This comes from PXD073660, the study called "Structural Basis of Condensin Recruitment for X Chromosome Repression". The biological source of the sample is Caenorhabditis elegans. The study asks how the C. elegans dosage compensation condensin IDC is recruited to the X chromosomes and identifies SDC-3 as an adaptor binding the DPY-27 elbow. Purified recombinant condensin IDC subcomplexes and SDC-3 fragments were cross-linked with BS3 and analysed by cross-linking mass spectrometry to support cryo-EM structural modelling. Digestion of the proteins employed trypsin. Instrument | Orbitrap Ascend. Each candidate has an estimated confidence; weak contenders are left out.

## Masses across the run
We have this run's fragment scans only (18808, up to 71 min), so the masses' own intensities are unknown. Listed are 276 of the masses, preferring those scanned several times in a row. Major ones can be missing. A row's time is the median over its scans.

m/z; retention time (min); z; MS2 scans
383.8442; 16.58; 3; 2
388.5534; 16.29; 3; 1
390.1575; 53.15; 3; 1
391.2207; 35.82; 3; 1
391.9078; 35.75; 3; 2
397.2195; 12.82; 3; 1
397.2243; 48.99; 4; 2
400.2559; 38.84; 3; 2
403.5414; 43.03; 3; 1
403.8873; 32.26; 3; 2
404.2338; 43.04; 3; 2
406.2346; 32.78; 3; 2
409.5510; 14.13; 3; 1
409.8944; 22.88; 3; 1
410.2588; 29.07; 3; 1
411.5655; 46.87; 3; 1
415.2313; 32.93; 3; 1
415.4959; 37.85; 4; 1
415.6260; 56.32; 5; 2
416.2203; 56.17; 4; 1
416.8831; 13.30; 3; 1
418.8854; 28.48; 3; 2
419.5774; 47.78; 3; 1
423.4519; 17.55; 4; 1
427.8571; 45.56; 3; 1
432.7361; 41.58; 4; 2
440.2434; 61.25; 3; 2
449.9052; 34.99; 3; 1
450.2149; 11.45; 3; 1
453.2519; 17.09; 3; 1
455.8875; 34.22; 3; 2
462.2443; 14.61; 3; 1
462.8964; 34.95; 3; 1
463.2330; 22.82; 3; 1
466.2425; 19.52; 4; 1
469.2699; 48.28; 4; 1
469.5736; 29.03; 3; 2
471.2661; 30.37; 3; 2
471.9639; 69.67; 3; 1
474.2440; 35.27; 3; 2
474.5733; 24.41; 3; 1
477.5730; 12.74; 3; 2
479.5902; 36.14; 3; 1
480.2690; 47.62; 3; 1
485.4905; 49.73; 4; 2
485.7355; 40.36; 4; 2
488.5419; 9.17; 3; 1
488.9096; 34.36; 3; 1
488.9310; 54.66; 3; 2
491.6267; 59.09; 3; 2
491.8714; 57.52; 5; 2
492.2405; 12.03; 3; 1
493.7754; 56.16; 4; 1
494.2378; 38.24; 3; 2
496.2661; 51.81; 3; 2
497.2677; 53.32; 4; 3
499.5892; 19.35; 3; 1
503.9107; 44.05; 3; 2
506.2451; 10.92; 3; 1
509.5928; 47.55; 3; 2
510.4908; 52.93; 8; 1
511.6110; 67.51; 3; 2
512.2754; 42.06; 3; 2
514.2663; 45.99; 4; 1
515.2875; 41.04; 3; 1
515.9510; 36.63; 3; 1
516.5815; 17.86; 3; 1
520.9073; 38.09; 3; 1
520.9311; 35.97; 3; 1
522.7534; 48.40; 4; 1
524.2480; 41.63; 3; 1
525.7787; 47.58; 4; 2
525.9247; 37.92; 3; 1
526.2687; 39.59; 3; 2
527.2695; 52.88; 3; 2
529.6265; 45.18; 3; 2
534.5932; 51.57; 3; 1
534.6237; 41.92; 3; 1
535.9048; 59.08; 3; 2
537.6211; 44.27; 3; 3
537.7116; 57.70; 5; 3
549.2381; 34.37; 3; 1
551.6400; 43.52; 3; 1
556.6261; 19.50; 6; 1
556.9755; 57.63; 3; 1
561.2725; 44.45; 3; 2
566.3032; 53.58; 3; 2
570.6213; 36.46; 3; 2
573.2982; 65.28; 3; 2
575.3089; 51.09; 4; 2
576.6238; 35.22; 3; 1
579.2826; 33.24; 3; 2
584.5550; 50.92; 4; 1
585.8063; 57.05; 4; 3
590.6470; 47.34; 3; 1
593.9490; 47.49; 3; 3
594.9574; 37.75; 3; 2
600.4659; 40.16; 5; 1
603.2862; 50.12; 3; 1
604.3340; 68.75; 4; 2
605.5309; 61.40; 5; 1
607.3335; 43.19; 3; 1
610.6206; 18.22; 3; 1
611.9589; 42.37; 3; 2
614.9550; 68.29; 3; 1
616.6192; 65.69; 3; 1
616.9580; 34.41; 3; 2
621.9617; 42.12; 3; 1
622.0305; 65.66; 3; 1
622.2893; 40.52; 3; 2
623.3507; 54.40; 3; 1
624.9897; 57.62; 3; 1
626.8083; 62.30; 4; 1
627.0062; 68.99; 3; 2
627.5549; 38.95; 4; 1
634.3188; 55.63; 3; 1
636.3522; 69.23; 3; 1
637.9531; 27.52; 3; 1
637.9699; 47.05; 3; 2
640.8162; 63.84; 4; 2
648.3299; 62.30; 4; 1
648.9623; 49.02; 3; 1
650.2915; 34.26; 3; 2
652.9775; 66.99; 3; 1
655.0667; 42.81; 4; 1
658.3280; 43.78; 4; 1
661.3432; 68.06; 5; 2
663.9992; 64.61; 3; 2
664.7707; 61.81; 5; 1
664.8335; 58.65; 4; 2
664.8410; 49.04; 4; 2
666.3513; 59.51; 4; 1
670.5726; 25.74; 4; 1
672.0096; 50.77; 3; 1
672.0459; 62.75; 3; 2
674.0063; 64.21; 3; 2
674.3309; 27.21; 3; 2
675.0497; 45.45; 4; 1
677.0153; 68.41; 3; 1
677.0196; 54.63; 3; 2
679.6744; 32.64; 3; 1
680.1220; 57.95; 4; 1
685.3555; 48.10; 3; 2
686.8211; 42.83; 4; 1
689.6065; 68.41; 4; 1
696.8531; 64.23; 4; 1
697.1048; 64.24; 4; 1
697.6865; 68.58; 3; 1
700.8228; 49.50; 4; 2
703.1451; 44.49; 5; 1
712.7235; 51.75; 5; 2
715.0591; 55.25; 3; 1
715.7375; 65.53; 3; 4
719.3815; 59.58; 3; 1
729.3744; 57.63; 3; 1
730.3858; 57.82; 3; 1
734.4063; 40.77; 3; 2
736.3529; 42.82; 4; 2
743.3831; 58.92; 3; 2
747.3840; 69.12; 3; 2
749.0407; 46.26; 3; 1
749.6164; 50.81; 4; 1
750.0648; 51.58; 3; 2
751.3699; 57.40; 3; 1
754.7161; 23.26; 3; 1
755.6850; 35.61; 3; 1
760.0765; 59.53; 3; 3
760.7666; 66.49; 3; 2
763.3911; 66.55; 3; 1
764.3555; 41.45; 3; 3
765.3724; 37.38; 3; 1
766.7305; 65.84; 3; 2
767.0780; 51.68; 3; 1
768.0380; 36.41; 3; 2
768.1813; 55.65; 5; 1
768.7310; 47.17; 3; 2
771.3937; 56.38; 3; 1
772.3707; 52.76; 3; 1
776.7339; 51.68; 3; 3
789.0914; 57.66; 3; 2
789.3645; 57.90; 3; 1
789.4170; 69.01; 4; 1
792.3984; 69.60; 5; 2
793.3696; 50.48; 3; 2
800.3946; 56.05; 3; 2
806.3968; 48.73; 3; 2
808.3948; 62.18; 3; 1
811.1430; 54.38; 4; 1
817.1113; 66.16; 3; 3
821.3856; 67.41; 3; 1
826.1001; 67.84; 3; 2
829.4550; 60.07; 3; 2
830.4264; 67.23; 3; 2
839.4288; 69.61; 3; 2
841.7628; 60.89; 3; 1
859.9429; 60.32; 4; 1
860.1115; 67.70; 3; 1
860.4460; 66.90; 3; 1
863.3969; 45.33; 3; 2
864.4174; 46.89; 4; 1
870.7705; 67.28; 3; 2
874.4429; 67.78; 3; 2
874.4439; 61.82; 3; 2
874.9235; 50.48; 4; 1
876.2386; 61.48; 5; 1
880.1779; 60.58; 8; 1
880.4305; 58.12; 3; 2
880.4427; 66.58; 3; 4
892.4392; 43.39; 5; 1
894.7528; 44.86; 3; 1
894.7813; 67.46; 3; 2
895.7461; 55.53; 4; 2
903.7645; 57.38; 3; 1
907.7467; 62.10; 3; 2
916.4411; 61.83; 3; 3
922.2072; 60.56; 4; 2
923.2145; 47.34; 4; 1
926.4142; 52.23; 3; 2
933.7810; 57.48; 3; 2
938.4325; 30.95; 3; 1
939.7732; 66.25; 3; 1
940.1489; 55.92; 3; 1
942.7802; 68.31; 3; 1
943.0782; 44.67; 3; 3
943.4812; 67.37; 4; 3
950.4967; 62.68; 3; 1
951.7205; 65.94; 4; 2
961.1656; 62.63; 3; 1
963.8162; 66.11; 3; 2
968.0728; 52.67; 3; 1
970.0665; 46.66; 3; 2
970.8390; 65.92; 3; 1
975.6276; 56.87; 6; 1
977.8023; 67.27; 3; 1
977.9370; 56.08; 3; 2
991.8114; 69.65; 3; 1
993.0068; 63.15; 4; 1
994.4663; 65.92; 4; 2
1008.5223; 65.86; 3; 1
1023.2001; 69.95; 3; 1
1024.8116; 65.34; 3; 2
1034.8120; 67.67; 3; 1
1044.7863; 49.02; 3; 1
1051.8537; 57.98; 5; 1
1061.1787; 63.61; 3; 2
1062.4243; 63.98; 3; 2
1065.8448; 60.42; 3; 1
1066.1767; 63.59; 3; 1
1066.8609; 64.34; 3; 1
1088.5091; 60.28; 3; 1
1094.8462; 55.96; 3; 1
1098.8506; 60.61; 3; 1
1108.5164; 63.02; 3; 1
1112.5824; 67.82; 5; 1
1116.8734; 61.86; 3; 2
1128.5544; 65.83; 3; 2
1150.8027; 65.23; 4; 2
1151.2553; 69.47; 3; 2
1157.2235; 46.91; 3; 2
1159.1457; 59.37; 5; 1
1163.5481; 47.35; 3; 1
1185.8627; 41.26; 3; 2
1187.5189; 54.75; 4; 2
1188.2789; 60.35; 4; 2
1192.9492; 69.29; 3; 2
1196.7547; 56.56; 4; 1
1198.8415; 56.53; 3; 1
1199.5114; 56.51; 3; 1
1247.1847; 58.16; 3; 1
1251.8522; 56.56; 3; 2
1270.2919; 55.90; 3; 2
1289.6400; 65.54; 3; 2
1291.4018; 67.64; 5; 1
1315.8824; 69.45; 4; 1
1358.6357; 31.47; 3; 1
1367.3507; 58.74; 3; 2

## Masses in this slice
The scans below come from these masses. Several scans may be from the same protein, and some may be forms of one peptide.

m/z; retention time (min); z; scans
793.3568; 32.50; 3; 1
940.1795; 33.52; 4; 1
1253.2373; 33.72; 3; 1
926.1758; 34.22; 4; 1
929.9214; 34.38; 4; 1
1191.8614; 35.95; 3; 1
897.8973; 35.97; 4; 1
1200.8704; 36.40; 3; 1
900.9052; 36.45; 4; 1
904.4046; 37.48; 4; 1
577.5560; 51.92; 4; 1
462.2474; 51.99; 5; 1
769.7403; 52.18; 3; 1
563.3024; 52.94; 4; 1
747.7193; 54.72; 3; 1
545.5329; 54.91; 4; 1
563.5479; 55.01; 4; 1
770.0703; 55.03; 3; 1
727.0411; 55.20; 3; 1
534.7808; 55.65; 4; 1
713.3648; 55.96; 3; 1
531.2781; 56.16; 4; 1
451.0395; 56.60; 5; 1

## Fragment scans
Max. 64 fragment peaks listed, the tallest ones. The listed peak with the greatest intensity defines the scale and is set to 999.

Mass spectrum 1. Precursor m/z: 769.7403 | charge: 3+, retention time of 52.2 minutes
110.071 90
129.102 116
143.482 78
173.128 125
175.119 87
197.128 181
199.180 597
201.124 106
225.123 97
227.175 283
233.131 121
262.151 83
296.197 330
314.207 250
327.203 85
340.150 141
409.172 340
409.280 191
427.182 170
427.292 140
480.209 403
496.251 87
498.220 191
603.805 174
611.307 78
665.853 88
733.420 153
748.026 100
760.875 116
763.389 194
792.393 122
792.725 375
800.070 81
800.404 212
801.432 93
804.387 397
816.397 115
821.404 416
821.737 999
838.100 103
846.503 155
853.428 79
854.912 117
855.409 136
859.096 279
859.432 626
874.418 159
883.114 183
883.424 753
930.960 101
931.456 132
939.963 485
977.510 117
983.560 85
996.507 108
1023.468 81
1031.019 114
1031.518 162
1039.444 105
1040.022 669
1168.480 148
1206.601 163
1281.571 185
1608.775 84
Candidates, best first: {"KVHINGC(+57.02)H(+57.02)TLLSLALSM(+15.99)PSR": "15%", "KVH(+57.02)INGC(+57.02)HTLLSLALSM(+15.99)PSR": "10%"}
From: Condensin complex subunit dpy-26 (dpy-26, G5EGE9), if the peptide is right
Annotation (top candidate):
110.071	immonium H
175.119	y1
262.151	y2
665.853	b11^2
801.432	b14^2
821.404	y14-NH3^2
977.510	y9
1031.518	y18-H2O^2

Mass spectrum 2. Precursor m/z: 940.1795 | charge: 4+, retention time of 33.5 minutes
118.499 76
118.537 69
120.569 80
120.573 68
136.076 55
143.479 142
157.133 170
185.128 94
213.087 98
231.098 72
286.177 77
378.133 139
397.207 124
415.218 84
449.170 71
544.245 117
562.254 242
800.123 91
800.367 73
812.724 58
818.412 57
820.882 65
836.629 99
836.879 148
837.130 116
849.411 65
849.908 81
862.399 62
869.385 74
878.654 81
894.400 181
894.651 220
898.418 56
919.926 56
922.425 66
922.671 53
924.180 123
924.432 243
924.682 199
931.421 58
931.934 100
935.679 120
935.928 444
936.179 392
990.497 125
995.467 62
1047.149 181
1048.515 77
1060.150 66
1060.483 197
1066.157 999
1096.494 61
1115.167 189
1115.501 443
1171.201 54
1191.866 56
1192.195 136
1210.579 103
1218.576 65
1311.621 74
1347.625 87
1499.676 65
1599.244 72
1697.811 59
Candidates, best first: {"ALTEM(+15.99)PDYQAADERPNNQPTTSTYGTANTE(+57.02)NRK": "30%", "ALTEM(+15.99)PDYQAADERPNNQPTTSTYGTANTENRK(+57.02)": "10%"}
From: Condensin complex subunit dpy-26 (dpy-26, G5EGE9), if the peptide is right
Annotation (top candidate):
136.076	immonium Y
157.133	a2
185.128	b2
213.087	int. PD
231.098	int. TE
286.177	b3
378.133	int. TEM(+15.99)
397.207	b4-H2O
415.218	b4
544.245	b5-H2O
562.254	b5
812.724	y21^3
818.412	y6
849.411	y15^2
849.908	y15^2 13C
898.418	y24^3
922.425	y32^4
922.671	y32^4 13C
924.180	precursor-CH4SO^4
924.432	precursor-CH4SO^4 13C
924.682	precursor-CH4SO^4 13C2
935.679	precursor-H2O^4
935.928	precursor-NH3^4
936.179	precursor-NH3^4 13C
990.497	y8
995.467	y26^3
1066.157	y28^3
1115.167	y29^3
1115.501	y29^3 13C
1191.866	y31^3
1192.195	y31^3 13C
1210.579	y10
1218.576	y21^2
1311.621	y11
1697.811	y15

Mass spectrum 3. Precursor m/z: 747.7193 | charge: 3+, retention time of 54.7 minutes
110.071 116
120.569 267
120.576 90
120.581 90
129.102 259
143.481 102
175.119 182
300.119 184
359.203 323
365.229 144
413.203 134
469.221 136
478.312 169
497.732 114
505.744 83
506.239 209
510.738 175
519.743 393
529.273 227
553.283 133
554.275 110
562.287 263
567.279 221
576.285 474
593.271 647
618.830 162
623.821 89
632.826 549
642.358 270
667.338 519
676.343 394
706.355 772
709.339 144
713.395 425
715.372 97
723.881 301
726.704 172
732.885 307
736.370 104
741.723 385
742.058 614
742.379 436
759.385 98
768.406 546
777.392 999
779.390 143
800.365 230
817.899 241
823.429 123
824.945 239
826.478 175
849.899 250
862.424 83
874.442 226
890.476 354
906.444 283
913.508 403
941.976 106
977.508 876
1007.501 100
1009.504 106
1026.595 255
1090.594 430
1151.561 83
Candidates, best first: {"KVHINGC(+47.98)HTLLSLALSM(+15.99)PSR": "85%"}
From: Condensin complex subunit dpy-26 (dpy-26, G5EGE9)
Annotation:
110.071	immonium H
175.119	y1
359.203	y3
365.229	b3
469.221	b8^2
478.312	b4
506.239	y4
510.738	b9-H2O^2
519.743	b9^2
529.273	y5-CH4SO
567.279	b10-H2O^2
576.285	b10^2
593.271	y5
623.821	b11-H2O^2
632.826	b11^2
642.358	y6-CH4SO
667.338	b12-H2O^2
676.343	b12^2
706.355	y6
713.395	y7-CH4SO
723.881	b13-H2O^2
732.885	b13^2
741.723	precursor-H2O^3
742.058	precursor-H2O^3 13C
759.385	y7-H2O
768.406	b14^2
777.392	y7
800.365	b7
824.945	b15^2
826.478	y8-CH4SO
890.476	y8
913.508	y9-CH4SO
941.976	b17^2
977.508	y9
1007.501	y18^2
1026.595	y10-CH4SO
1090.594	y10
1151.561	b10

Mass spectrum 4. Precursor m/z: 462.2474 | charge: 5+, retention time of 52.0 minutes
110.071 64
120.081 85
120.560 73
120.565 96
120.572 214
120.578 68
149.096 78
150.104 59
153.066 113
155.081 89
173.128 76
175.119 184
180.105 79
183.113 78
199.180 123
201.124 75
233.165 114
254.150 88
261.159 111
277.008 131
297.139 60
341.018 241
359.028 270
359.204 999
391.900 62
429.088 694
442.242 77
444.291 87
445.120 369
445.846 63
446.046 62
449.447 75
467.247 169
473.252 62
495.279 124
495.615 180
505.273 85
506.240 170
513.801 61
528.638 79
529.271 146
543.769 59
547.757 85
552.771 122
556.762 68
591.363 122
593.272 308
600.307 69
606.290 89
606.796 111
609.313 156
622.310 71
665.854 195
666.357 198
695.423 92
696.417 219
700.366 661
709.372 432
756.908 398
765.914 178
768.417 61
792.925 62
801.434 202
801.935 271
Candidates, best first: {"KVHINGC(+57.02)H(+57.02)TLLSLALSM(+15.99)PSR": "20%", "K(+57.02)VHINGC(+57.02)HTLLSLALSM(+15.99)PSR": "20%", "KVH(+57.02)INGC(+57.02)HTLLSLALSM(+15.99)PSR": "20%", "(+57.02)-KVHINGC(+57.02)HTLLSLALSM(+15.99)PSR": "15%"}
From: Condensin complex subunit dpy-26 (dpy-26, G5EGE9), if the peptide is right
Annotation (top candidate):
110.071	immonium H
173.128	int. LS-CO
175.119	y1
180.105	y3^2
183.113	int. LS-H2O
201.124	int. LS
297.139	y5^2
359.204	y3
442.242	y4-CH4SO
449.447	precursor-CH4SO^5
473.252	b12^3
506.240	y4
529.271	y5-CH4SO
543.769	b9-H2O^2
552.771	b9^2
593.272	y5
600.307	b10-H2O^2
609.313	b10^2
665.854	b11^2
666.357	b11^2 13C
700.366	b12-H2O^2
709.372	b12^2
756.908	b13-H2O^2
765.914	b13^2
792.925	b14-NH3^2
801.434	b14^2
801.935	b14^2 13C

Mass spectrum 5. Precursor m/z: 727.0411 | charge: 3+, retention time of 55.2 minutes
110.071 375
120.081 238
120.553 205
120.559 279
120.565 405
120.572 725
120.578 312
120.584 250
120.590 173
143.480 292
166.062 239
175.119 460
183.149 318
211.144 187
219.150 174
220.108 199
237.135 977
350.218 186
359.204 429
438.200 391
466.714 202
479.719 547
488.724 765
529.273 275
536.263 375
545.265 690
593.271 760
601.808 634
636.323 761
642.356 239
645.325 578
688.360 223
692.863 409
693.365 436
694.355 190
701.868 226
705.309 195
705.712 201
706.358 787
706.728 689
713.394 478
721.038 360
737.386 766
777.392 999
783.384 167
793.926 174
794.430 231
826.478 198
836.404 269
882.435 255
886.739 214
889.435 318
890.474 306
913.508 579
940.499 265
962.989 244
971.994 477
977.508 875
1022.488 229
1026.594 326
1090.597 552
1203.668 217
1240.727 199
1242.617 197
Compared with scan 3, the neutral mass is about 62.03 Da lighter. Shared peaks include that scan's y1, y3, y5, y6, y7, y8, y9 and y10. Shifted by that mass, divided by the ion's charge: that scan's b8^2 to 438.200 (b7^2 here), b9^2 to 488.724 (b8^2 here), b10^2 to 545.265 (b9^2 here), b11^2 to 601.808 (b10^2 here), b12^2 to 645.325 (b11^2 here).
Candidates, best first: {"VHINGC(+57.02)H(+57.02)TLLSLALSM(+15.99)PSR": "70%"}
From: Condensin complex subunit dpy-26 (dpy-26, G5EGE9), if the peptide is right
Annotation:
110.071	immonium H
175.119	y1
237.135	b2
350.218	b3
359.204	y3
438.200	b7^2
479.719	b8-H2O^2
488.724	b8^2
529.273	y5-CH4SO
536.263	b9-H2O^2
545.265	b9^2
593.271	y5
601.808	b10^2
636.323	b11-H2O^2
642.356	y6-CH4SO
645.325	b11^2
692.863	b12-H2O^2
693.365	b12-H2O^2 13C
701.868	b12^2
705.712	precursor-CH4SO^3
706.358	y6
713.394	y7-CH4SO
721.038	precursor-H2O^3
737.386	b13^2
777.392	y7
793.926	b14^2
794.430	b14^2 13C
826.478	y8-CH4SO
890.474	y8
913.508	y9-CH4SO
962.989	y17-H2O^2
971.994	y17^2
977.508	y9
1026.594	y10-CH4SO
1090.597	y10
1203.668	y11
1240.727	y12-CH4SO

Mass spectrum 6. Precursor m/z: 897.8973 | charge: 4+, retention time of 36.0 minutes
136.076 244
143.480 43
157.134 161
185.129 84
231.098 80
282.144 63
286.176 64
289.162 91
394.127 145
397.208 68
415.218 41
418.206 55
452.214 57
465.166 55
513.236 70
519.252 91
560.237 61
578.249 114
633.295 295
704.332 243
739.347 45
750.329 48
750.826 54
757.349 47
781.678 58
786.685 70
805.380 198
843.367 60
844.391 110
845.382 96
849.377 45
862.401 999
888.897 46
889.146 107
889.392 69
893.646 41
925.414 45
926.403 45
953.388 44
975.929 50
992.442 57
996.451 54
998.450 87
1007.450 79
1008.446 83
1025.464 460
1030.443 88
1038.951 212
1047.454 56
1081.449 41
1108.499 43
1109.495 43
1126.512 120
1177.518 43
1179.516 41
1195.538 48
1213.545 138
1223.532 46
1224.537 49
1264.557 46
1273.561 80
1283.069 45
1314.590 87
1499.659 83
Candidates, best first: {"ALTEM(+31.99)PDYQAADERPNNQPTTSTYGTANTENR": "90%"}
From: Condensin complex subunit dpy-26 (dpy-26, G5EGE9)
Annotation:
136.076	immonium Y
157.134	a2
185.129	b2
231.098	int. TE
286.176	b3
289.162	y2
394.127	int. TEM(+31.99)
397.208	b4-H2O
415.218	b4
418.206	y3
513.236	y9^2
519.252	y4
560.237	b5-H2O
578.249	b5
633.295	y5
704.332	y6
805.380	y7
844.391	y8-H2O
845.382	y8-NH3
862.401	y8
893.646	precursor-NH3^4
926.403	y17-NH3^2
953.388	b8
1007.450	y9-H2O
1008.446	y9-NH3
1025.464	y9
1030.443	b18-NH3^2
1038.951	b18^2
1081.449	b9
1108.499	y10-H2O
1109.495	y10-NH3
1126.512	y10
1179.516	b21-H2O^2
1195.538	y11-H2O
1213.545	y11
1223.532	b11
1224.537	b11 13C
1273.561	b23-H2O^2
1314.590	y12

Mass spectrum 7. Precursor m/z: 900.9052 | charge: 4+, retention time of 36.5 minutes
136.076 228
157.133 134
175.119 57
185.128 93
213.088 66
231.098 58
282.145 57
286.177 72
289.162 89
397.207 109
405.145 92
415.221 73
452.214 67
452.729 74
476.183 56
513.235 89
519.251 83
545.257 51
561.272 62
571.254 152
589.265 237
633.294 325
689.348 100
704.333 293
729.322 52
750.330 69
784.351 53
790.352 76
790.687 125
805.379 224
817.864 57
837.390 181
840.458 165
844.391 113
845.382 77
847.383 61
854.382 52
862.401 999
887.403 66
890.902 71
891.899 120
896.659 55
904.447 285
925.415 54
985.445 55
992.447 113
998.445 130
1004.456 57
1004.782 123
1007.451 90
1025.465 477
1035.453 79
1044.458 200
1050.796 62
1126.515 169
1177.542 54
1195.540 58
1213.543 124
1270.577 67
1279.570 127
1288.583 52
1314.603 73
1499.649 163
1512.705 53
Candidates, best first: {"(+28.03)-ALTEM(+15.99)PDYQAADERPNNQPTTSTYGTANTENR": "35%"}
From: Condensin complex subunit dpy-26 (dpy-26, G5EGE9), if the peptide is right
Annotation:
136.076	immonium Y
175.119	y1
213.088	int. PD
231.098	int. TE
289.162	y2
513.235	y9^2
519.251	y4
633.294	y5
704.333	y6
784.351	b7-H2O
805.379	y7
844.391	y8-H2O
845.382	y8-NH3
862.401	y8
896.659	precursor-NH3^4
1004.456	y27^3
1004.782	y27^3 13C
1007.451	y9-H2O
1025.465	y9
1126.515	y10
1195.540	y11-H2O
1213.543	y11
1279.570	b23-H2O^2
1288.583	b23^2
1314.603	y12
1512.705	y14

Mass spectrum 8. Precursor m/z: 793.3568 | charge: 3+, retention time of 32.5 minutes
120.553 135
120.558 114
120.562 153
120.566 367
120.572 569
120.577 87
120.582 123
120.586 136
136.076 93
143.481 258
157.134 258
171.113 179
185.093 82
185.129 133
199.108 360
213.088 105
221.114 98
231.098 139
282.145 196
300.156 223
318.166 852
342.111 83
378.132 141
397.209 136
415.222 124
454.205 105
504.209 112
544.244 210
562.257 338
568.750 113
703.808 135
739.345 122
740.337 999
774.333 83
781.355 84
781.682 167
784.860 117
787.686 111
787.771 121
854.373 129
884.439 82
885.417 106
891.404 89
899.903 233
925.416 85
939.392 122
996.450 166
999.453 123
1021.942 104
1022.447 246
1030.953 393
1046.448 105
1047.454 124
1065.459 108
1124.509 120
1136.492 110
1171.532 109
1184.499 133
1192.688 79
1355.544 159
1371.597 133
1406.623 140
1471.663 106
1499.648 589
Candidates, best first: {"ALTEM(+15.99)PDYQAADERPNNQPTT": "90%"}
From: Condensin complex subunit dpy-26 (dpy-26, G5EGE9)
Annotation:
136.076	immonium Y
157.134	a2
185.129	b2
221.114	y2
300.156	y3-H2O
318.166	y3
378.132	int. TEM(+15.99)
397.209	b4-H2O
415.222	b4
454.205	int. PNNQ
504.209	int. PDYQ
544.244	b5-H2O
562.257	b5
774.333	b7
787.686	precursor-NH3^3
899.903	y16-H2O^2
1021.942	b18-H2O^2
1022.447	b18-NH3^2
1030.953	b18^2
1047.454	b9-H2O
1065.459	b9
1136.492	b10
1171.532	y10

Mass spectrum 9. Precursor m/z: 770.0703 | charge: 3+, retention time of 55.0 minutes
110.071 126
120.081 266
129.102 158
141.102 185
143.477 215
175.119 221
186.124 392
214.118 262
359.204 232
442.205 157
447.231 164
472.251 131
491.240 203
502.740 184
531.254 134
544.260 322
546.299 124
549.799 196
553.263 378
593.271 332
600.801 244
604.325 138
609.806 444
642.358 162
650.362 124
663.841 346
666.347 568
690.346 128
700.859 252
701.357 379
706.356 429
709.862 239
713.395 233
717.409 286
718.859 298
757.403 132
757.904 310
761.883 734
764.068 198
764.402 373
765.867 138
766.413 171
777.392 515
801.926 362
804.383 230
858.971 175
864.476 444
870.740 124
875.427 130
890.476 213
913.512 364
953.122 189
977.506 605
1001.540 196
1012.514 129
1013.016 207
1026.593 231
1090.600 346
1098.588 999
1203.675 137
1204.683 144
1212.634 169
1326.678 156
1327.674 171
Candidates, best first: {"K(+58.01)VHINGC(+57.02)HTLLSLALSM(+15.99)PSR": "40%"}
From: Condensin complex subunit dpy-26 (dpy-26, G5EGE9), if the peptide is right
Annotation:
110.071	immonium H
175.119	y1
359.204	y3
502.740	b8^2
544.260	b9-H2O^2
553.263	b9^2
593.271	y5
600.801	b10-H2O^2
609.806	b10^2
642.358	y6-CH4SO
650.362	b5
666.347	b11^2
700.859	b12-H2O^2
701.357	b12-NH3^2
706.356	y6
709.862	b12^2
713.395	y7-CH4SO
757.403	b13-H2O^2
764.068	precursor-H2O^3
764.402	precursor-H2O^3 13C
766.413	b13^2
777.392	y7
801.926	b14^2
890.476	y8
913.512	y9-CH4SO
977.506	y9
1026.593	y10-CH4SO
1090.600	y10
1203.675	y11
1204.683	y11 13C

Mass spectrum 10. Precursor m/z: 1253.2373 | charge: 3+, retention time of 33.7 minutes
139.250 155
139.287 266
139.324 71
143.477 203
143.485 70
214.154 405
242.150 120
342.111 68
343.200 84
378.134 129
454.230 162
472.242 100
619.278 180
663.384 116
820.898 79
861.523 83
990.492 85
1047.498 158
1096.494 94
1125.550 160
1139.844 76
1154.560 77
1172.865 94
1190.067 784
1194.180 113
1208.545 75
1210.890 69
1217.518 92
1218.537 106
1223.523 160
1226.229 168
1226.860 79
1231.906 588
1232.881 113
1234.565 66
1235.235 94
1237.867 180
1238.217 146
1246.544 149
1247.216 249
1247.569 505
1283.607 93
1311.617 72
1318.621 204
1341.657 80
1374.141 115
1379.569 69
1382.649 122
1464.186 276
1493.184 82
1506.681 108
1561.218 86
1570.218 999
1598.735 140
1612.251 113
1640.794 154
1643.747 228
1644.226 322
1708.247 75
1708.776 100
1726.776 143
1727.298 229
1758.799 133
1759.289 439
Candidates, best first: {"(+57.02)-ALTEM(+15.99)PDYQAADERPNNQPTTSTYGTANTENRK": "35%"}
From: Condensin complex subunit dpy-26 (dpy-26, G5EGE9), if the peptide is right
Annotation:
214.154	a2
242.150	b2
343.200	b3
378.134	int. TEM(+15.99)
454.230	b4-H2O
472.242	b4
619.278	b5
820.898	y15^2
990.492	y9
1047.498	y19^2
1125.550	y20^2
1172.865	y31^3
1190.067	y21^2
1231.906	precursor-CH4SO^3
1246.544	b11-H2O
1247.569	y22^2
1318.621	y24^2
1341.657	y12
1374.141	y25-NH3^2
1379.569	b12
1382.649	y25^2
1464.186	y26^2
1561.218	y28-H2O^2
1570.218	y28^2
1640.794	y15
1643.747	y29^2
1708.247	y30^2
1726.776	y31-CH4SO^2
1758.799	y31^2
1759.289	y31^2 13C

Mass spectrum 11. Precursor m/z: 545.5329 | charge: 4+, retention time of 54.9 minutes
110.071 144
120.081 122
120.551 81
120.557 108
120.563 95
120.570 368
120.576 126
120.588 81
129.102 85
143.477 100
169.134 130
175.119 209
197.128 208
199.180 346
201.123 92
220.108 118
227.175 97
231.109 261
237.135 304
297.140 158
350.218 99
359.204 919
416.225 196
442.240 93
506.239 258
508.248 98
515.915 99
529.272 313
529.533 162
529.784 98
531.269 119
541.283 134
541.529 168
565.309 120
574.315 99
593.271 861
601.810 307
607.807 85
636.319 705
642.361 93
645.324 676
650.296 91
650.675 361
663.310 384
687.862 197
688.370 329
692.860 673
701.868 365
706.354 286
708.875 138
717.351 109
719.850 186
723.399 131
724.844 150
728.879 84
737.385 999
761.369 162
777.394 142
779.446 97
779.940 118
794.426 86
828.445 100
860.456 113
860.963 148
Compared with scan 3, the neutral mass is about 62.03 Da lighter. The peaks in common include scan 3's y1, y3, y4, y5, y6 and y7. Moved by the same mass, divided by the ion's charge: scan 3's b11^2 to 601.810 (b10^2 here), b12^2 to 645.324 (b11^2 here), b13^2 to 701.868 (b12^2 here), b14^2 to 737.385 (b13^2 here).
Candidates, best first: {"VHINGC(+57.02)H(+57.02)TLLSLALSM(+15.99)PSR": "65%"}
From: Condensin complex subunit dpy-26 (dpy-26, G5EGE9), if the peptide is right
Annotation:
110.071	immonium H
175.119	y1
199.180	int. LL-CO
201.123	int. LS
227.175	int. LL
237.135	b2
297.140	y5^2
350.218	b3
359.204	y3
442.240	y4-CH4SO
506.239	y4
529.272	y5-CH4SO
529.533	precursor-CH4SO^4
529.784	precursor-CH4SO^4 13C
593.271	y5
601.810	b10^2
636.319	b11-H2O^2
642.361	y6-CH4SO
645.324	b11^2
692.860	b12-H2O^2
701.868	b12^2
706.354	y6
728.879	b13-NH3^2
737.385	b13^2
777.394	y7
828.445	b15-H2O^2

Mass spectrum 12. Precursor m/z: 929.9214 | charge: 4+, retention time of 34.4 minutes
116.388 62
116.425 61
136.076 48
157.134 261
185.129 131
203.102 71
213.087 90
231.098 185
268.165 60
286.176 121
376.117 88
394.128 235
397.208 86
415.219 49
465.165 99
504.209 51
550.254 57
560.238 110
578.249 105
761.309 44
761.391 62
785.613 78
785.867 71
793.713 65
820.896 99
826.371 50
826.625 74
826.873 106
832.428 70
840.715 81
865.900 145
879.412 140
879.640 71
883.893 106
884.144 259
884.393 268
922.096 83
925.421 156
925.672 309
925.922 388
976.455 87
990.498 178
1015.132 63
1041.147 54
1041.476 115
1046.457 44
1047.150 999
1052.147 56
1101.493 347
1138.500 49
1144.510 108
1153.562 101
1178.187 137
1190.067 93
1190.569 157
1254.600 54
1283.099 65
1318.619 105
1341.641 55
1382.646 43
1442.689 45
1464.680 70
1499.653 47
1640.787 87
Against scan 6, this peptide measures about 128.10 Da heavier. The peaks in common include scan 6's b2, b3, b4 and b5. Shifted by that mass: scan 6's y5 to 761.391 (y6 here), y6 to 832.428 (y7 here), y8 to 990.498 (y9 here), y9 to 1153.562 (y10 here), y10 to 1254.600 (y11 here).
Candidates, best first: {"ALTEM(+31.99)PDYQAADERPNNQPTTSTYGTANTENRK": "90%"}
From: Condensin complex subunit dpy-26 (dpy-26, G5EGE9)
Annotation:
136.076	immonium Y
157.134	a2
185.129	b2
203.102	int. TT
213.087	int. PD
231.098	int. TE
268.165	b3-H2O
286.176	b3
376.117	int. M(+31.99)PD
394.128	int. TEM(+31.99)
397.208	b4-H2O
415.219	b4
504.209	int. PDYQ
550.254	a5
560.238	b5-H2O
578.249	b5
761.391	y6
793.713	y21^3
820.896	y15^2
832.428	y7
879.412	y24^3
883.893	y31^4
884.144	y31^4 13C
884.393	y31^4 13C2
922.096	y25^3
925.421	precursor-H2O^4
925.672	precursor-NH3^4
925.922	precursor-NH3^4 13C
976.455	y26^3
990.498	y9
1047.150	y28^3
1101.493	y29^3
1144.510	y30^3
1153.562	y10
1178.187	y31^3
1190.067	y21^2
1190.569	y21^2 13C
1254.600	y11
1283.099	y23^2
1318.619	y24^2
1341.641	y12
1382.646	y25^2
1442.689	y13
1640.787	y15

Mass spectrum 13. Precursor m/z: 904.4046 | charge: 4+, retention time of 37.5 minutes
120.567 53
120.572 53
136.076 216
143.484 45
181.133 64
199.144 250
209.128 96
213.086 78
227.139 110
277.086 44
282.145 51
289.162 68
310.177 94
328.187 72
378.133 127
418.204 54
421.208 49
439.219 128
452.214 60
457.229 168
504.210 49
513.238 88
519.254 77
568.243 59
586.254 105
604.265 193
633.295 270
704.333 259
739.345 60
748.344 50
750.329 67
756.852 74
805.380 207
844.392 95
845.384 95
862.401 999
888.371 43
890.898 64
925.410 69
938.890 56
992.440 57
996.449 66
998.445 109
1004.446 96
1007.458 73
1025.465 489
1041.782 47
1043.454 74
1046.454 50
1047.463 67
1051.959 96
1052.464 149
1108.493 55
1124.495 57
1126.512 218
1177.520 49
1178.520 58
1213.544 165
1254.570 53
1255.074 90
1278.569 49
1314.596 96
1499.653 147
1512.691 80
Against scan 6, the neutral mass is about 26.03 Da heavier. Recurring here: that scan's y6, y7, y8, y9, y9^2, y10, y11 and y12. Moved by the same mass, divided by the ion's charge: that scan's b5 to 604.265, b18^2 to 1051.959.
Candidates, best first: {"(+42.01)-ALTEM(+15.99)PDYQAADERPNNQPTTSTYGTANTENR": "85%"}
From: Condensin complex subunit dpy-26 (dpy-26, G5EGE9)
Annotation:
136.076	immonium Y
199.144	a2
209.128	b2-H2O
213.086	int. PD
227.139	b2
277.086	int. EM(+15.99)
289.162	y2
310.177	b3-H2O
328.187	b3
378.133	int. TEM(+15.99)
418.204	y3
439.219	b4-H2O
457.229	b4
504.210	int. PDYQ
513.238	y9^2
519.254	y4
586.254	b5-H2O
604.265	b5
633.295	y5
704.333	y6
748.344	y14-NH3^2
756.852	y14^2
805.380	y7
844.392	y8-H2O
862.401	y8
1004.446	y27^3
1007.458	y9-H2O
1025.465	y9
1043.454	b18-NH3^2
1051.959	b18^2
1052.464	b18^2 13C
1108.493	y10-H2O
1126.512	y10
1213.544	y11
1254.570	y23^2
1255.074	y23^2 13C
1314.596	y12
1512.691	y14

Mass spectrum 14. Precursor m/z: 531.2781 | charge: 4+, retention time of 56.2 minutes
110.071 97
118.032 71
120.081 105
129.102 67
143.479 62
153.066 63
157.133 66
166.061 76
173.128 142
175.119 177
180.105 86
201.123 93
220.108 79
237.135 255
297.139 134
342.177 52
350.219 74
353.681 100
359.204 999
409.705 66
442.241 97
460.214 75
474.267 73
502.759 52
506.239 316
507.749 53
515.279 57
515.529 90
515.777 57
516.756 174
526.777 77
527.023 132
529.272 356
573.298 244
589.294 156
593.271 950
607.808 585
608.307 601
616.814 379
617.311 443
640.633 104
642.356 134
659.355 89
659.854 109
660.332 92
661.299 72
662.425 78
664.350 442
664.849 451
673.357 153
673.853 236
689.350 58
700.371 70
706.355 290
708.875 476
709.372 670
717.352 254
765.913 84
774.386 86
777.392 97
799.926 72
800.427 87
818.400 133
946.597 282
Against scan 3, this peptide measures about 119.05 Da lighter. Shared peaks include that scan's y1, y3, y4, y5, y6 and y7. Moved by the same mass, divided by the ion's charge: scan 3's b9^2 to 460.214 (b8^2 here), b10^2 to 516.756 (b9^2 here), b11^2 to 573.298 (b10^2 here), b12^2 to 616.814 (b11^2 here), b13^2 to 673.357 (b12^2 here).
Candidates, best first: {"VHINGC(+57.02)HTLLSLALSM(+15.99)PSR": "99%"}
From: Condensin complex subunit dpy-26 (dpy-26, G5EGE9)
Annotation:
110.071	immonium H
173.128	int. LS-CO
175.119	y1
180.105	y3^2
201.123	int. LS
237.135	b2
297.139	y5^2
342.177	y3-NH3
350.219	b3
353.681	y6^2
359.204	y3
442.241	y4-CH4SO
460.214	b8^2
506.239	y4
507.749	b9-H2O^2
515.279	precursor-CH4SO^4
515.529	precursor-CH4SO^4 13C
515.777	precursor-CH4SO^4 13C2
516.756	b9^2
526.777	precursor-H2O^4
527.023	precursor-NH3^4
529.272	y5-CH4SO
573.298	b10^2
593.271	y5
607.808	b11-H2O^2
608.307	b11-NH3^2
616.814	b11^2
617.311	b11^2 13C
642.356	y6-CH4SO
664.350	b12-H2O^2
664.849	b12-NH3^2
673.357	b12^2
673.853	b12^2 13C
706.355	y6
708.875	b13^2
709.372	b13^2 13C
777.392	y7
799.926	b15-H2O^2
800.427	b15-NH3^2

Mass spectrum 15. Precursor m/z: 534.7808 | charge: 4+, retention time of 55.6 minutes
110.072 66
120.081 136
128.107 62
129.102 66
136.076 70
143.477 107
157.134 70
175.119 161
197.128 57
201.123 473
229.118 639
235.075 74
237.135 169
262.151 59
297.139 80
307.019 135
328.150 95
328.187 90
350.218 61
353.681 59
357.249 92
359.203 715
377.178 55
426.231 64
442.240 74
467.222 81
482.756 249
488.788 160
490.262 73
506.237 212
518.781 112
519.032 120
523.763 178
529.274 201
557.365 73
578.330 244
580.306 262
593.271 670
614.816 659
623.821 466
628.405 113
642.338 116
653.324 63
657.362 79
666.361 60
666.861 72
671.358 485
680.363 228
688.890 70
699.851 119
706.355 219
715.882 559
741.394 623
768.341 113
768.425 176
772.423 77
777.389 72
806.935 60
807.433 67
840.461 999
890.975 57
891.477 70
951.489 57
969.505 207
Against scan 14, this peptide measures about 14.01 Da heavier. Shared peaks include scan 14's y1, y3, y4, y5, y5^2, y6, y6^2 and y7. Shifted by that mass, divided by the ion's charge: that scan's b8^2 to 467.222, b9^2 to 523.763, b10^2 to 580.306, b11^2 to 623.821, b12^2 to 680.363.
Candidates, best first: {"VHINGC(+71.04)HTLLSLALSM(+15.99)PSR": "70%"}
From: Condensin complex subunit dpy-26 (dpy-26, G5EGE9), if the peptide is right
Annotation:
110.072	immonium H
175.119	y1
201.123	int. LS
235.075	int. SM(+15.99)
237.135	b2
262.151	y2
297.139	y5^2
350.218	b3
353.681	y6^2
359.203	y3
442.240	y4-CH4SO
467.222	b8^2
506.237	y4
518.781	precursor-CH4SO^4
519.032	precursor-CH4SO^4 13C
523.763	b9^2
529.274	y5-CH4SO
580.306	b10^2
593.271	y5
614.816	b11-H2O^2
623.821	b11^2
671.358	b12-H2O^2
680.363	b12^2
706.355	y6
715.882	b13^2
772.423	b14^2
777.389	y7
806.935	b15-H2O^2
807.433	b15-NH3^2

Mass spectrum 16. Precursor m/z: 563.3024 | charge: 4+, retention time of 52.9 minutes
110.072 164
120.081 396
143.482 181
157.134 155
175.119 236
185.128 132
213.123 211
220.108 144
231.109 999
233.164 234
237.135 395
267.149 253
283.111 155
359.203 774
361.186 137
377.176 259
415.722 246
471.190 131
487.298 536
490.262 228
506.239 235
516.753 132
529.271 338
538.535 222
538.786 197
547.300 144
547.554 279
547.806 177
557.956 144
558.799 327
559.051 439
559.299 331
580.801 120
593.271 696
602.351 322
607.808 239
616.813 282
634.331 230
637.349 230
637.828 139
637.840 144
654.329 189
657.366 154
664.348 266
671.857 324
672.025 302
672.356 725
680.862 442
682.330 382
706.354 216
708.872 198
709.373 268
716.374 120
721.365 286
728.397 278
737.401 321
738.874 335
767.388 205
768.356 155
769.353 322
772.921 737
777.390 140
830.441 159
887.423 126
Compared with scan 3, this peptide measures about 9.04 Da heavier. The peaks in common include that scan's y1, y3, y4, y5, y6 and y7. Moved by the same mass, divided by the ion's charge: scan 3's b10^2 to 580.801, b11^2 to 637.349, b12^2 to 680.862, b13^2 to 737.401, b14^2 to 772.921.
Candidates, best first: {"KVHINGC(+57.02)HTLLSLALSM(+15.99)PSR": "99%"}
From: Condensin complex subunit dpy-26 (dpy-26, G5EGE9)
Annotation:
110.072	immonium H
175.119	y1
359.203	y3
506.239	y4
529.271	y5-CH4SO
547.300	precursor-CH4SO^4
547.554	precursor-CH4SO^4 13C
547.806	precursor-CH4SO^4 13C2
558.799	precursor-H2O^4
559.051	precursor-H2O^4 13C
559.299	precursor-H2O^4 13C2
580.801	b10^2
593.271	y5
637.349	b11^2
671.857	b12-H2O^2
680.862	b12^2
706.354	y6
728.397	b13-H2O^2
737.401	b13^2
772.921	b14^2
777.390	y7

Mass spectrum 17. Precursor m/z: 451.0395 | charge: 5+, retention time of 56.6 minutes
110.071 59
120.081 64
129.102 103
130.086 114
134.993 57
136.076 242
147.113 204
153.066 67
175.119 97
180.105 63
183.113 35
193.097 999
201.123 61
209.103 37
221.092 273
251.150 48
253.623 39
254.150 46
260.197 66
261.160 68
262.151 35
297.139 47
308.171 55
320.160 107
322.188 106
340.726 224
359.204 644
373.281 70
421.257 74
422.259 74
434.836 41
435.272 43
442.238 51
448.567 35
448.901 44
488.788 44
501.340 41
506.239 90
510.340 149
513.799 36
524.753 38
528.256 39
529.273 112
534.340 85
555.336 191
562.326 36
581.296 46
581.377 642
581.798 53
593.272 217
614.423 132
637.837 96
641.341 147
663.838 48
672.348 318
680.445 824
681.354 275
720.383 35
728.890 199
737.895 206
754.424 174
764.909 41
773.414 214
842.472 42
Compared with scan 16, the neutral mass is about 0.98 Da heavier. Recurring here: scan 16's y1, y3, y4 and y5. Shifted by that mass, divided by the ion's charge: scan 16's b10^2 to 581.296, b11^2 to 637.837, b12^2 to 681.354, b13^2 to 737.895, b14^2 to 773.414.
Candidates, best first: {"KVHIN(+0.98)GC(+57.02)HTLLSLALSM(+15.99)PSR": "90%"}
From: Condensin complex subunit dpy-26 (dpy-26, G5EGE9)
Annotation:
110.071	immonium H
175.119	y1
180.105	y3^2
253.623	y4^2
262.151	y2
297.139	y5^2
359.204	y3
442.238	y4-CH4SO
506.239	y4
524.753	b9^2
529.273	y5-CH4SO
581.296	b10^2
581.798	b10^2 13C
593.272	y5
637.837	b11^2
672.348	b12-H2O^2
681.354	b12^2
728.890	b13-H2O^2
737.895	b13^2
773.414	b14^2

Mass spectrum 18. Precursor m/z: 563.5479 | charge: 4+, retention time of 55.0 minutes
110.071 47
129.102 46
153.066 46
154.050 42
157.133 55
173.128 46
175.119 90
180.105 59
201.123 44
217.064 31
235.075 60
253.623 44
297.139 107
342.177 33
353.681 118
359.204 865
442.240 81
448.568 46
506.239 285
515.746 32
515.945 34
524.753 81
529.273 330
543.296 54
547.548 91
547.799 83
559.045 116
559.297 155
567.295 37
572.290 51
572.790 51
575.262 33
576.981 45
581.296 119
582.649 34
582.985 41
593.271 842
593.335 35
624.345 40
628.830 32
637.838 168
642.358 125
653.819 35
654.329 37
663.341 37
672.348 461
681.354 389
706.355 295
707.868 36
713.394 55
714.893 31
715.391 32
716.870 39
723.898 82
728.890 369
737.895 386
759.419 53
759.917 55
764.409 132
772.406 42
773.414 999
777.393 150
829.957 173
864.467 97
Same neutral mass as scan 17, in a different charge state, but 2 min earlier. Shared peaks include that scan's b14^2, y1, y3, y3^2, y4, y4^2, y5 and y5^2.
Candidates, best first: {"KVHIN(+0.98)GC(+57.02)HTLLSLALSM(+15.99)PSR": "90%"}
From: Condensin complex subunit dpy-26 (dpy-26, G5EGE9)
Annotation:
110.071	immonium H
173.128	int. LS-CO
175.119	y1
180.105	y3^2
201.123	int. LS
217.064	int. SM(+15.99)-H2O
235.075	int. SM(+15.99)
253.623	y4^2
297.139	y5^2
342.177	y3-NH3
353.681	y6^2
359.204	y3
442.240	y4-CH4SO
506.239	y4
515.746	b9-H2O^2
515.945	b14^3
524.753	b9^2
529.273	y5-CH4SO
547.548	precursor-CH4SO^4
547.799	precursor-CH4SO^4 13C
559.045	precursor-H2O^4
559.297	precursor-H2O^4 13C
572.290	b10-H2O^2
572.790	b10-H2O^2 13C
575.262	y5-H2O
581.296	b10^2
582.649	b16^3
582.985	b16^3 13C
593.271	y5
593.335	b5
628.830	b11-H2O^2
637.838	b11^2
642.358	y6-CH4SO
672.348	b12-H2O^2
681.354	b12^2
706.355	y6
713.394	y7-CH4SO
728.890	b13-H2O^2
737.895	b13^2
764.409	b14-H2O^2
773.414	b14^2
777.393	y7
829.957	b15^2
864.467	b16-H2O^2

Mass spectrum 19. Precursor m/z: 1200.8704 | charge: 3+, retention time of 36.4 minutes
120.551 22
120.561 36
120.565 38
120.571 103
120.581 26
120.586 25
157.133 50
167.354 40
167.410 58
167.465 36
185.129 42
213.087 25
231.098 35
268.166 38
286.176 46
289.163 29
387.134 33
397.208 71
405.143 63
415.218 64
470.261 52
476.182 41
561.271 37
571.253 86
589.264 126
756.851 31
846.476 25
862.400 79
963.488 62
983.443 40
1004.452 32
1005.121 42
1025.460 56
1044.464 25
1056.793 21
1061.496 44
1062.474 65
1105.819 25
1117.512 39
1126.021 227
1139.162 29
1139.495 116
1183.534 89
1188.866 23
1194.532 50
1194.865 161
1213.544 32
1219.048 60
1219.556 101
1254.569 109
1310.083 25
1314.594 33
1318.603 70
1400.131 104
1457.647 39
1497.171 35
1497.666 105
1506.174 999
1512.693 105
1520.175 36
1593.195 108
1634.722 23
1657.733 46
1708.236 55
Compared with scan 13, this peptide measures about 14.00 Da lighter. Recurring here: scan 13's y2, y8, y9, y11, y12, y14, y14^2 and y23^2.
Candidates, best first: {"(+28.03)-ALTEM(+15.99)PDYQAADERPNNQPTTSTYGTANTENR": "90%"}
From: Condensin complex subunit dpy-26 (dpy-26, G5EGE9)
Annotation:
213.087	int. PD
231.098	int. TE
289.163	y2
756.851	y14^2
862.400	y8
983.443	y18^2
1025.460	y9
1061.496	y19^2
1117.512	y20-NH3^2
1126.021	y20^2
1183.534	y21^2
1194.532	b21^2
1194.865	precursor-H2O^3
1213.544	y11
1219.048	y22^2
1219.556	y22^2 13C
1254.569	y23^2
1310.083	y24-NH3^2
1314.594	y12
1318.603	y24^2
1400.131	y25^2
1457.647	y26^2
1497.171	y27-H2O^2
1497.666	y27-NH3^2
1506.174	y27^2
1512.693	y14

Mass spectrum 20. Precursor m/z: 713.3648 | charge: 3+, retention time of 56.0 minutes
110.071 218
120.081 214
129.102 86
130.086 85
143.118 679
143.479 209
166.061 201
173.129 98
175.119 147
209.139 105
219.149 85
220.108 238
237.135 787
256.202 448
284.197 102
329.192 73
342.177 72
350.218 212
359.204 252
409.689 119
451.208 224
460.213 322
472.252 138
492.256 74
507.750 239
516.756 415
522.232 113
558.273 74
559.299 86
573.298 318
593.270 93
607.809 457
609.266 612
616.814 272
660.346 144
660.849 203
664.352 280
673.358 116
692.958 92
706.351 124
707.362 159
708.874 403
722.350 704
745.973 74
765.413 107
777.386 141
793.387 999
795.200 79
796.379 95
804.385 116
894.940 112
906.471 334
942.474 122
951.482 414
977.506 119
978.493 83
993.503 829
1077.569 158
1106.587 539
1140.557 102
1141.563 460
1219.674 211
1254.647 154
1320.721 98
Compared with scan 14, the neutral mass is about 15.99 Da heavier. Recurring here: scan 14's b8^2, b9^2, b10^2, b11^2, b12^2, b13^2, y1 and y3. Moved by the same mass: that scan's y4 to 522.232, y5 to 609.266, y6 to 722.350, y7 to 793.387.
Candidates, best first: {"VHINGC(+57.02)HTLLSLALSM(+31.99)PSR": "90%"}
From: Condensin complex subunit dpy-26 (dpy-26, G5EGE9)
Annotation:
110.071	immonium H
175.119	y1
209.139	a2
237.135	b2
342.177	y3-NH3
350.218	b3
359.204	y3
409.689	b7^2
451.208	b8-H2O^2
460.213	b8^2
507.750	b9-H2O^2
516.756	b9^2
522.232	y4
573.298	b10^2
607.809	b11-H2O^2
609.266	y5
616.814	b11^2
664.352	b12-H2O^2
673.358	b12^2
707.362	precursor-H2O^3
708.874	b13^2
722.350	y6
765.413	b14^2
793.387	y7
894.940	y16^2
906.471	y8
942.474	y17-H2O^2
951.482	y17^2
993.503	y9
1106.587	y10
1219.674	y11
1320.721	y12

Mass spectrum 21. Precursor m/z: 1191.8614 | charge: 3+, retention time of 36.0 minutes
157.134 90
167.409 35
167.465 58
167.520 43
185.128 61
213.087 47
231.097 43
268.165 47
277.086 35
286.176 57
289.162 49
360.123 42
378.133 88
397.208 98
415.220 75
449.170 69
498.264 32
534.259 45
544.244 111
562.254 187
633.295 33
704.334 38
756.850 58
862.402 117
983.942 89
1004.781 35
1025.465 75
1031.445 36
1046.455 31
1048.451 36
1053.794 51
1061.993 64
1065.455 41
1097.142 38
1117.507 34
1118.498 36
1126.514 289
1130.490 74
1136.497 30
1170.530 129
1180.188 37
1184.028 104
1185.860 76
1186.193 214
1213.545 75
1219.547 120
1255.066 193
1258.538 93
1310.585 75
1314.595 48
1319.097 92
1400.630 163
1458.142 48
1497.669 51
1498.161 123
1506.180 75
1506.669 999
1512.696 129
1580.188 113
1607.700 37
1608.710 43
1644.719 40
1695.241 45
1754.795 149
Against scan 19, the neutral mass is about 27.03 Da lighter. Shared peaks include that scan's y2, y8, y9, y11, y12, y14 and y14^2.
Candidates, best first: {"ALTEM(+15.99)PDYQAADERPN(+0.98)NQPTTSTYGTANTENR": "75%", "ALTEM(+15.99)PDYQAADERPNNQ(+0.98)PTTSTYGTANTENR": "10%", "ALTEM(+15.99)PDYQAADERPNN(+0.98)QPTTSTYGTANTENR": "10%"}
From: Condensin complex subunit dpy-26 (dpy-26, G5EGE9)
Annotation (top candidate):
157.134	a2
185.128	b2
213.087	int. PD
231.097	int. TE
268.165	b3-H2O
277.086	int. EM(+15.99)
286.176	b3
289.162	y2
360.123	int. M(+15.99)PD
378.133	int. TEM(+15.99)
397.208	b4-H2O
415.220	b4
534.259	a5
544.244	b5-H2O
562.254	b5
633.295	y5
704.334	y6
756.850	y14^2
862.402	y8
983.942	y18^2
1025.465	y9
1031.445	b18^2
1061.993	y19^2
1065.455	b9
1117.507	y20-H2O^2
1126.514	y10
1130.490	b20^2
1136.497	b10
1170.530	precursor-CH4SO^3
1184.028	y21^2
1185.860	precursor-H2O^3
1186.193	precursor-NH3^3
1213.545	y11
1219.547	y22^2
1255.066	y23^2
1310.585	y24-NH3^2
1314.595	y12
1319.097	y24^2
1400.630	y25^2
1458.142	y26^2
1497.669	y27-H2O^2
1498.161	y27-NH3^2
1506.669	y27^2
1512.696	y14
1580.188	y28^2
1607.700	b14
1608.710	b14 13C
1644.719	y29^2
1695.241	y30^2
1754.795	y16

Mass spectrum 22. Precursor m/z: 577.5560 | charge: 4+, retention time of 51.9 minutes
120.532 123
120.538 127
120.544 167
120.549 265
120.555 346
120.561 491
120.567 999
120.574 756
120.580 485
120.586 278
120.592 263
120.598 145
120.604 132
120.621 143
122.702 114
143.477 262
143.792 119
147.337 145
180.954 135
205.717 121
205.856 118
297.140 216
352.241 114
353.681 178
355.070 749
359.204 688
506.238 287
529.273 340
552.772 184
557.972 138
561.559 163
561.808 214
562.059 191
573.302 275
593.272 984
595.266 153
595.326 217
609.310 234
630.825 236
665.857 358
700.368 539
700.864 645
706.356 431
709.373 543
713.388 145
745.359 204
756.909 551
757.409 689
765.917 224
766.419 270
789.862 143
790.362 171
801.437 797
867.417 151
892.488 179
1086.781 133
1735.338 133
Candidates, best first: {"K(+57.02)VHINGC(+57.02)HTLLSLALSM(+15.99)PSR": "15%", "KVHINGC(+57.02)H(+57.02)TLLSLALSM(+15.99)PSR": "10%", "KVH(+57.02)INGC(+57.02)HTLLSLALSM(+15.99)PSR": "10%"}
From: Condensin complex subunit dpy-26 (dpy-26, G5EGE9), if the peptide is right
Annotation (top candidate):
297.140	y5^2
353.681	y6^2
359.204	y3
506.238	y4
529.273	y5-CH4SO
552.772	b9^2
561.559	precursor-CH4SO^4
561.808	precursor-CH4SO^4 13C
562.059	precursor-CH4SO^4 13C2
573.302	precursor-NH3^4
593.272	y5
609.310	b10^2
665.857	b11^2
700.368	b12-H2O^2
700.864	b12-NH3^2
706.356	y6
709.373	b12^2
756.909	b13-H2O^2
757.409	b13-NH3^2
765.917	b13^2
766.419	b13^2 13C
801.437	b14^2
892.488	b16-H2O^2

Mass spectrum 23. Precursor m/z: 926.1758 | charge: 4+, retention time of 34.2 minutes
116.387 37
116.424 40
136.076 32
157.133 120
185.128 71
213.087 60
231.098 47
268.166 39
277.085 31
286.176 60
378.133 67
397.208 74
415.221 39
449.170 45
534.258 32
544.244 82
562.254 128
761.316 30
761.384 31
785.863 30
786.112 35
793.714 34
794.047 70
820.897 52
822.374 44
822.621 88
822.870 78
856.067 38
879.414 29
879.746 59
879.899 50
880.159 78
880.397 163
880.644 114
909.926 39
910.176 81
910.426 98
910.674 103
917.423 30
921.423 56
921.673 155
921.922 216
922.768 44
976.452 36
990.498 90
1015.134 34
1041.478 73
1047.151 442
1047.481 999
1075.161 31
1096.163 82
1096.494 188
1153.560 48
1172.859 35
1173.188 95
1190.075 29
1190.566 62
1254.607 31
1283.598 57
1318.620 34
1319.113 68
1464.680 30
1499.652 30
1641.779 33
Candidates, best first: {"ALTEM(+15.99)PDYQAADERPNNQPTTSTYGTANTENRK isolated at M+1": "65%", "ALTEM(+15.99)PDYQAADERPNN(+0.98)QPTTSTYGTANTENRK": "10%", "ALTEM(+15.99)PDYQAADERPN(+0.98)NQPTTSTYGTANTENRK": "10%"}
From: Condensin complex subunit dpy-26 (dpy-26, G5EGE9), if the peptide is right
Annotation (top candidate):
136.076	immonium Y
157.133	a2
185.128	b2
213.087	int. PD
231.098	int. TE
268.166	b3-H2O
277.085	int. EM(+15.99)
286.176	b3
378.133	int. TEM(+15.99)
397.208	b4-H2O
415.221	b4
534.258	a5
544.244	b5-H2O
562.254	b5
761.384	y6
793.714	y21^3
794.047	y21^3 13C
820.897	y15^2
879.414	y24^3
879.746	y24^3 13C
879.899	y31^4
909.926	precursor-CH4SO^4
910.176	precursor-CH4SO^4 13C
910.426	precursor-CH4SO^4 13C2
910.674	precursor-CH4SO^4 13C3
921.423	precursor-H2O^4
921.673	precursor-NH3^4
921.922	precursor-NH3^4 13C
976.452	y26^3
990.498	y9
1047.151	y28^3
1047.481	y28^3 13C
1096.163	y29^3
1096.494	y29^3 13C
1153.560	y10
1172.859	y31^3
1173.188	y31^3 13C
1190.075	y21^2
1254.607	y11
1318.620	y24^2
1319.113	y24^2 13C

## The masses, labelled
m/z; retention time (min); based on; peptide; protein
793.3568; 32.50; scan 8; ALTEM(+15.99)PDYQAADERPNNQPTT; dpy-26
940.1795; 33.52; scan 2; ALTEM(+15.99)PDYQAADERPNNQPTTSTYGTANTE(+57.02)NRK (only a guess); dpy-26, if the peptide is right
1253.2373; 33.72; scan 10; (+57.02)-ALTEM(+15.99)PDYQAADERPNNQPTTSTYGTANTENRK (only a guess); dpy-26, if the peptide is right
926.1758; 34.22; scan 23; ALTEM(+15.99)PDYQAADERPNNQPTTSTYGTANTENRK isolated at M+1 (uncertain); dpy-26, if the peptide is right
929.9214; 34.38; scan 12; ALTEM(+31.99)PDYQAADERPNNQPTTSTYGTANTENRK; dpy-26
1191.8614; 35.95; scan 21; ALTEM(+15.99)PDYQAADERPN(+0.98)NQPTTSTYGTANTENR (site uncertain); dpy-26
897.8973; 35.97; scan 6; ALTEM(+31.99)PDYQAADERPNNQPTTSTYGTANTENR; dpy-26
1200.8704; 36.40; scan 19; (+28.03)-ALTEM(+15.99)PDYQAADERPNNQPTTSTYGTANTENR; dpy-26
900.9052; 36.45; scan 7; (+28.03)-ALTEM(+15.99)PDYQAADERPNNQPTTSTYGTANTENR (only a guess); dpy-26, if the peptide is right
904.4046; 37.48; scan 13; (+42.01)-ALTEM(+15.99)PDYQAADERPNNQPTTSTYGTANTENR; dpy-26
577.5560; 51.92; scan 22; K(+57.02)VHINGC(+57.02)HTLLSLALSM(+15.99)PSR (only a guess); dpy-26, if the peptide is right
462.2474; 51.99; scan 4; KVHINGC(+57.02)H(+57.02)TLLSLALSM(+15.99)PSR (only a guess); dpy-26, if the peptide is right
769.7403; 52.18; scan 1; KVHINGC(+57.02)H(+57.02)TLLSLALSM(+15.99)PSR (only a guess); dpy-26, if the peptide is right
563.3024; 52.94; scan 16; KVHINGC(+57.02)HTLLSLALSM(+15.99)PSR; dpy-26
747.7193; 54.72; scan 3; KVHINGC(+47.98)HTLLSLALSM(+15.99)PSR; dpy-26
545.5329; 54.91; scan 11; VHINGC(+57.02)H(+57.02)TLLSLALSM(+15.99)PSR (uncertain); dpy-26, if the peptide is right
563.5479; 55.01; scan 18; KVHIN(+0.98)GC(+57.02)HTLLSLALSM(+15.99)PSR; dpy-26
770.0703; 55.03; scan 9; K(+58.01)VHINGC(+57.02)HTLLSLALSM(+15.99)PSR (only a guess); dpy-26, if the peptide is right
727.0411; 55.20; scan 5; VHINGC(+57.02)H(+57.02)TLLSLALSM(+15.99)PSR (uncertain); dpy-26, if the peptide is right
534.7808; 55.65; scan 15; VHINGC(+71.04)HTLLSLALSM(+15.99)PSR (uncertain); dpy-26, if the peptide is right
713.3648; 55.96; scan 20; VHINGC(+57.02)HTLLSLALSM(+31.99)PSR; dpy-26
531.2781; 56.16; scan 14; VHINGC(+57.02)HTLLSLALSM(+15.99)PSR; dpy-26
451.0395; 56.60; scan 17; KVHIN(+0.98)GC(+57.02)HTLLSLALSM(+15.99)PSR; dpy-26

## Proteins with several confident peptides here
- Scans 3, 6, 8, 12, 13, 14, 16, 17, 18, 19, 20 and 21: 5 peptides of Condensin complex subunit dpy-26 (dpy-26, G5EGE9). These scans cover residues 1091-1142 of its 1263 residues. Scans 1, 2, 4, 5, 7, 9, 10, 11, 15, 22 and 23 may belong here too.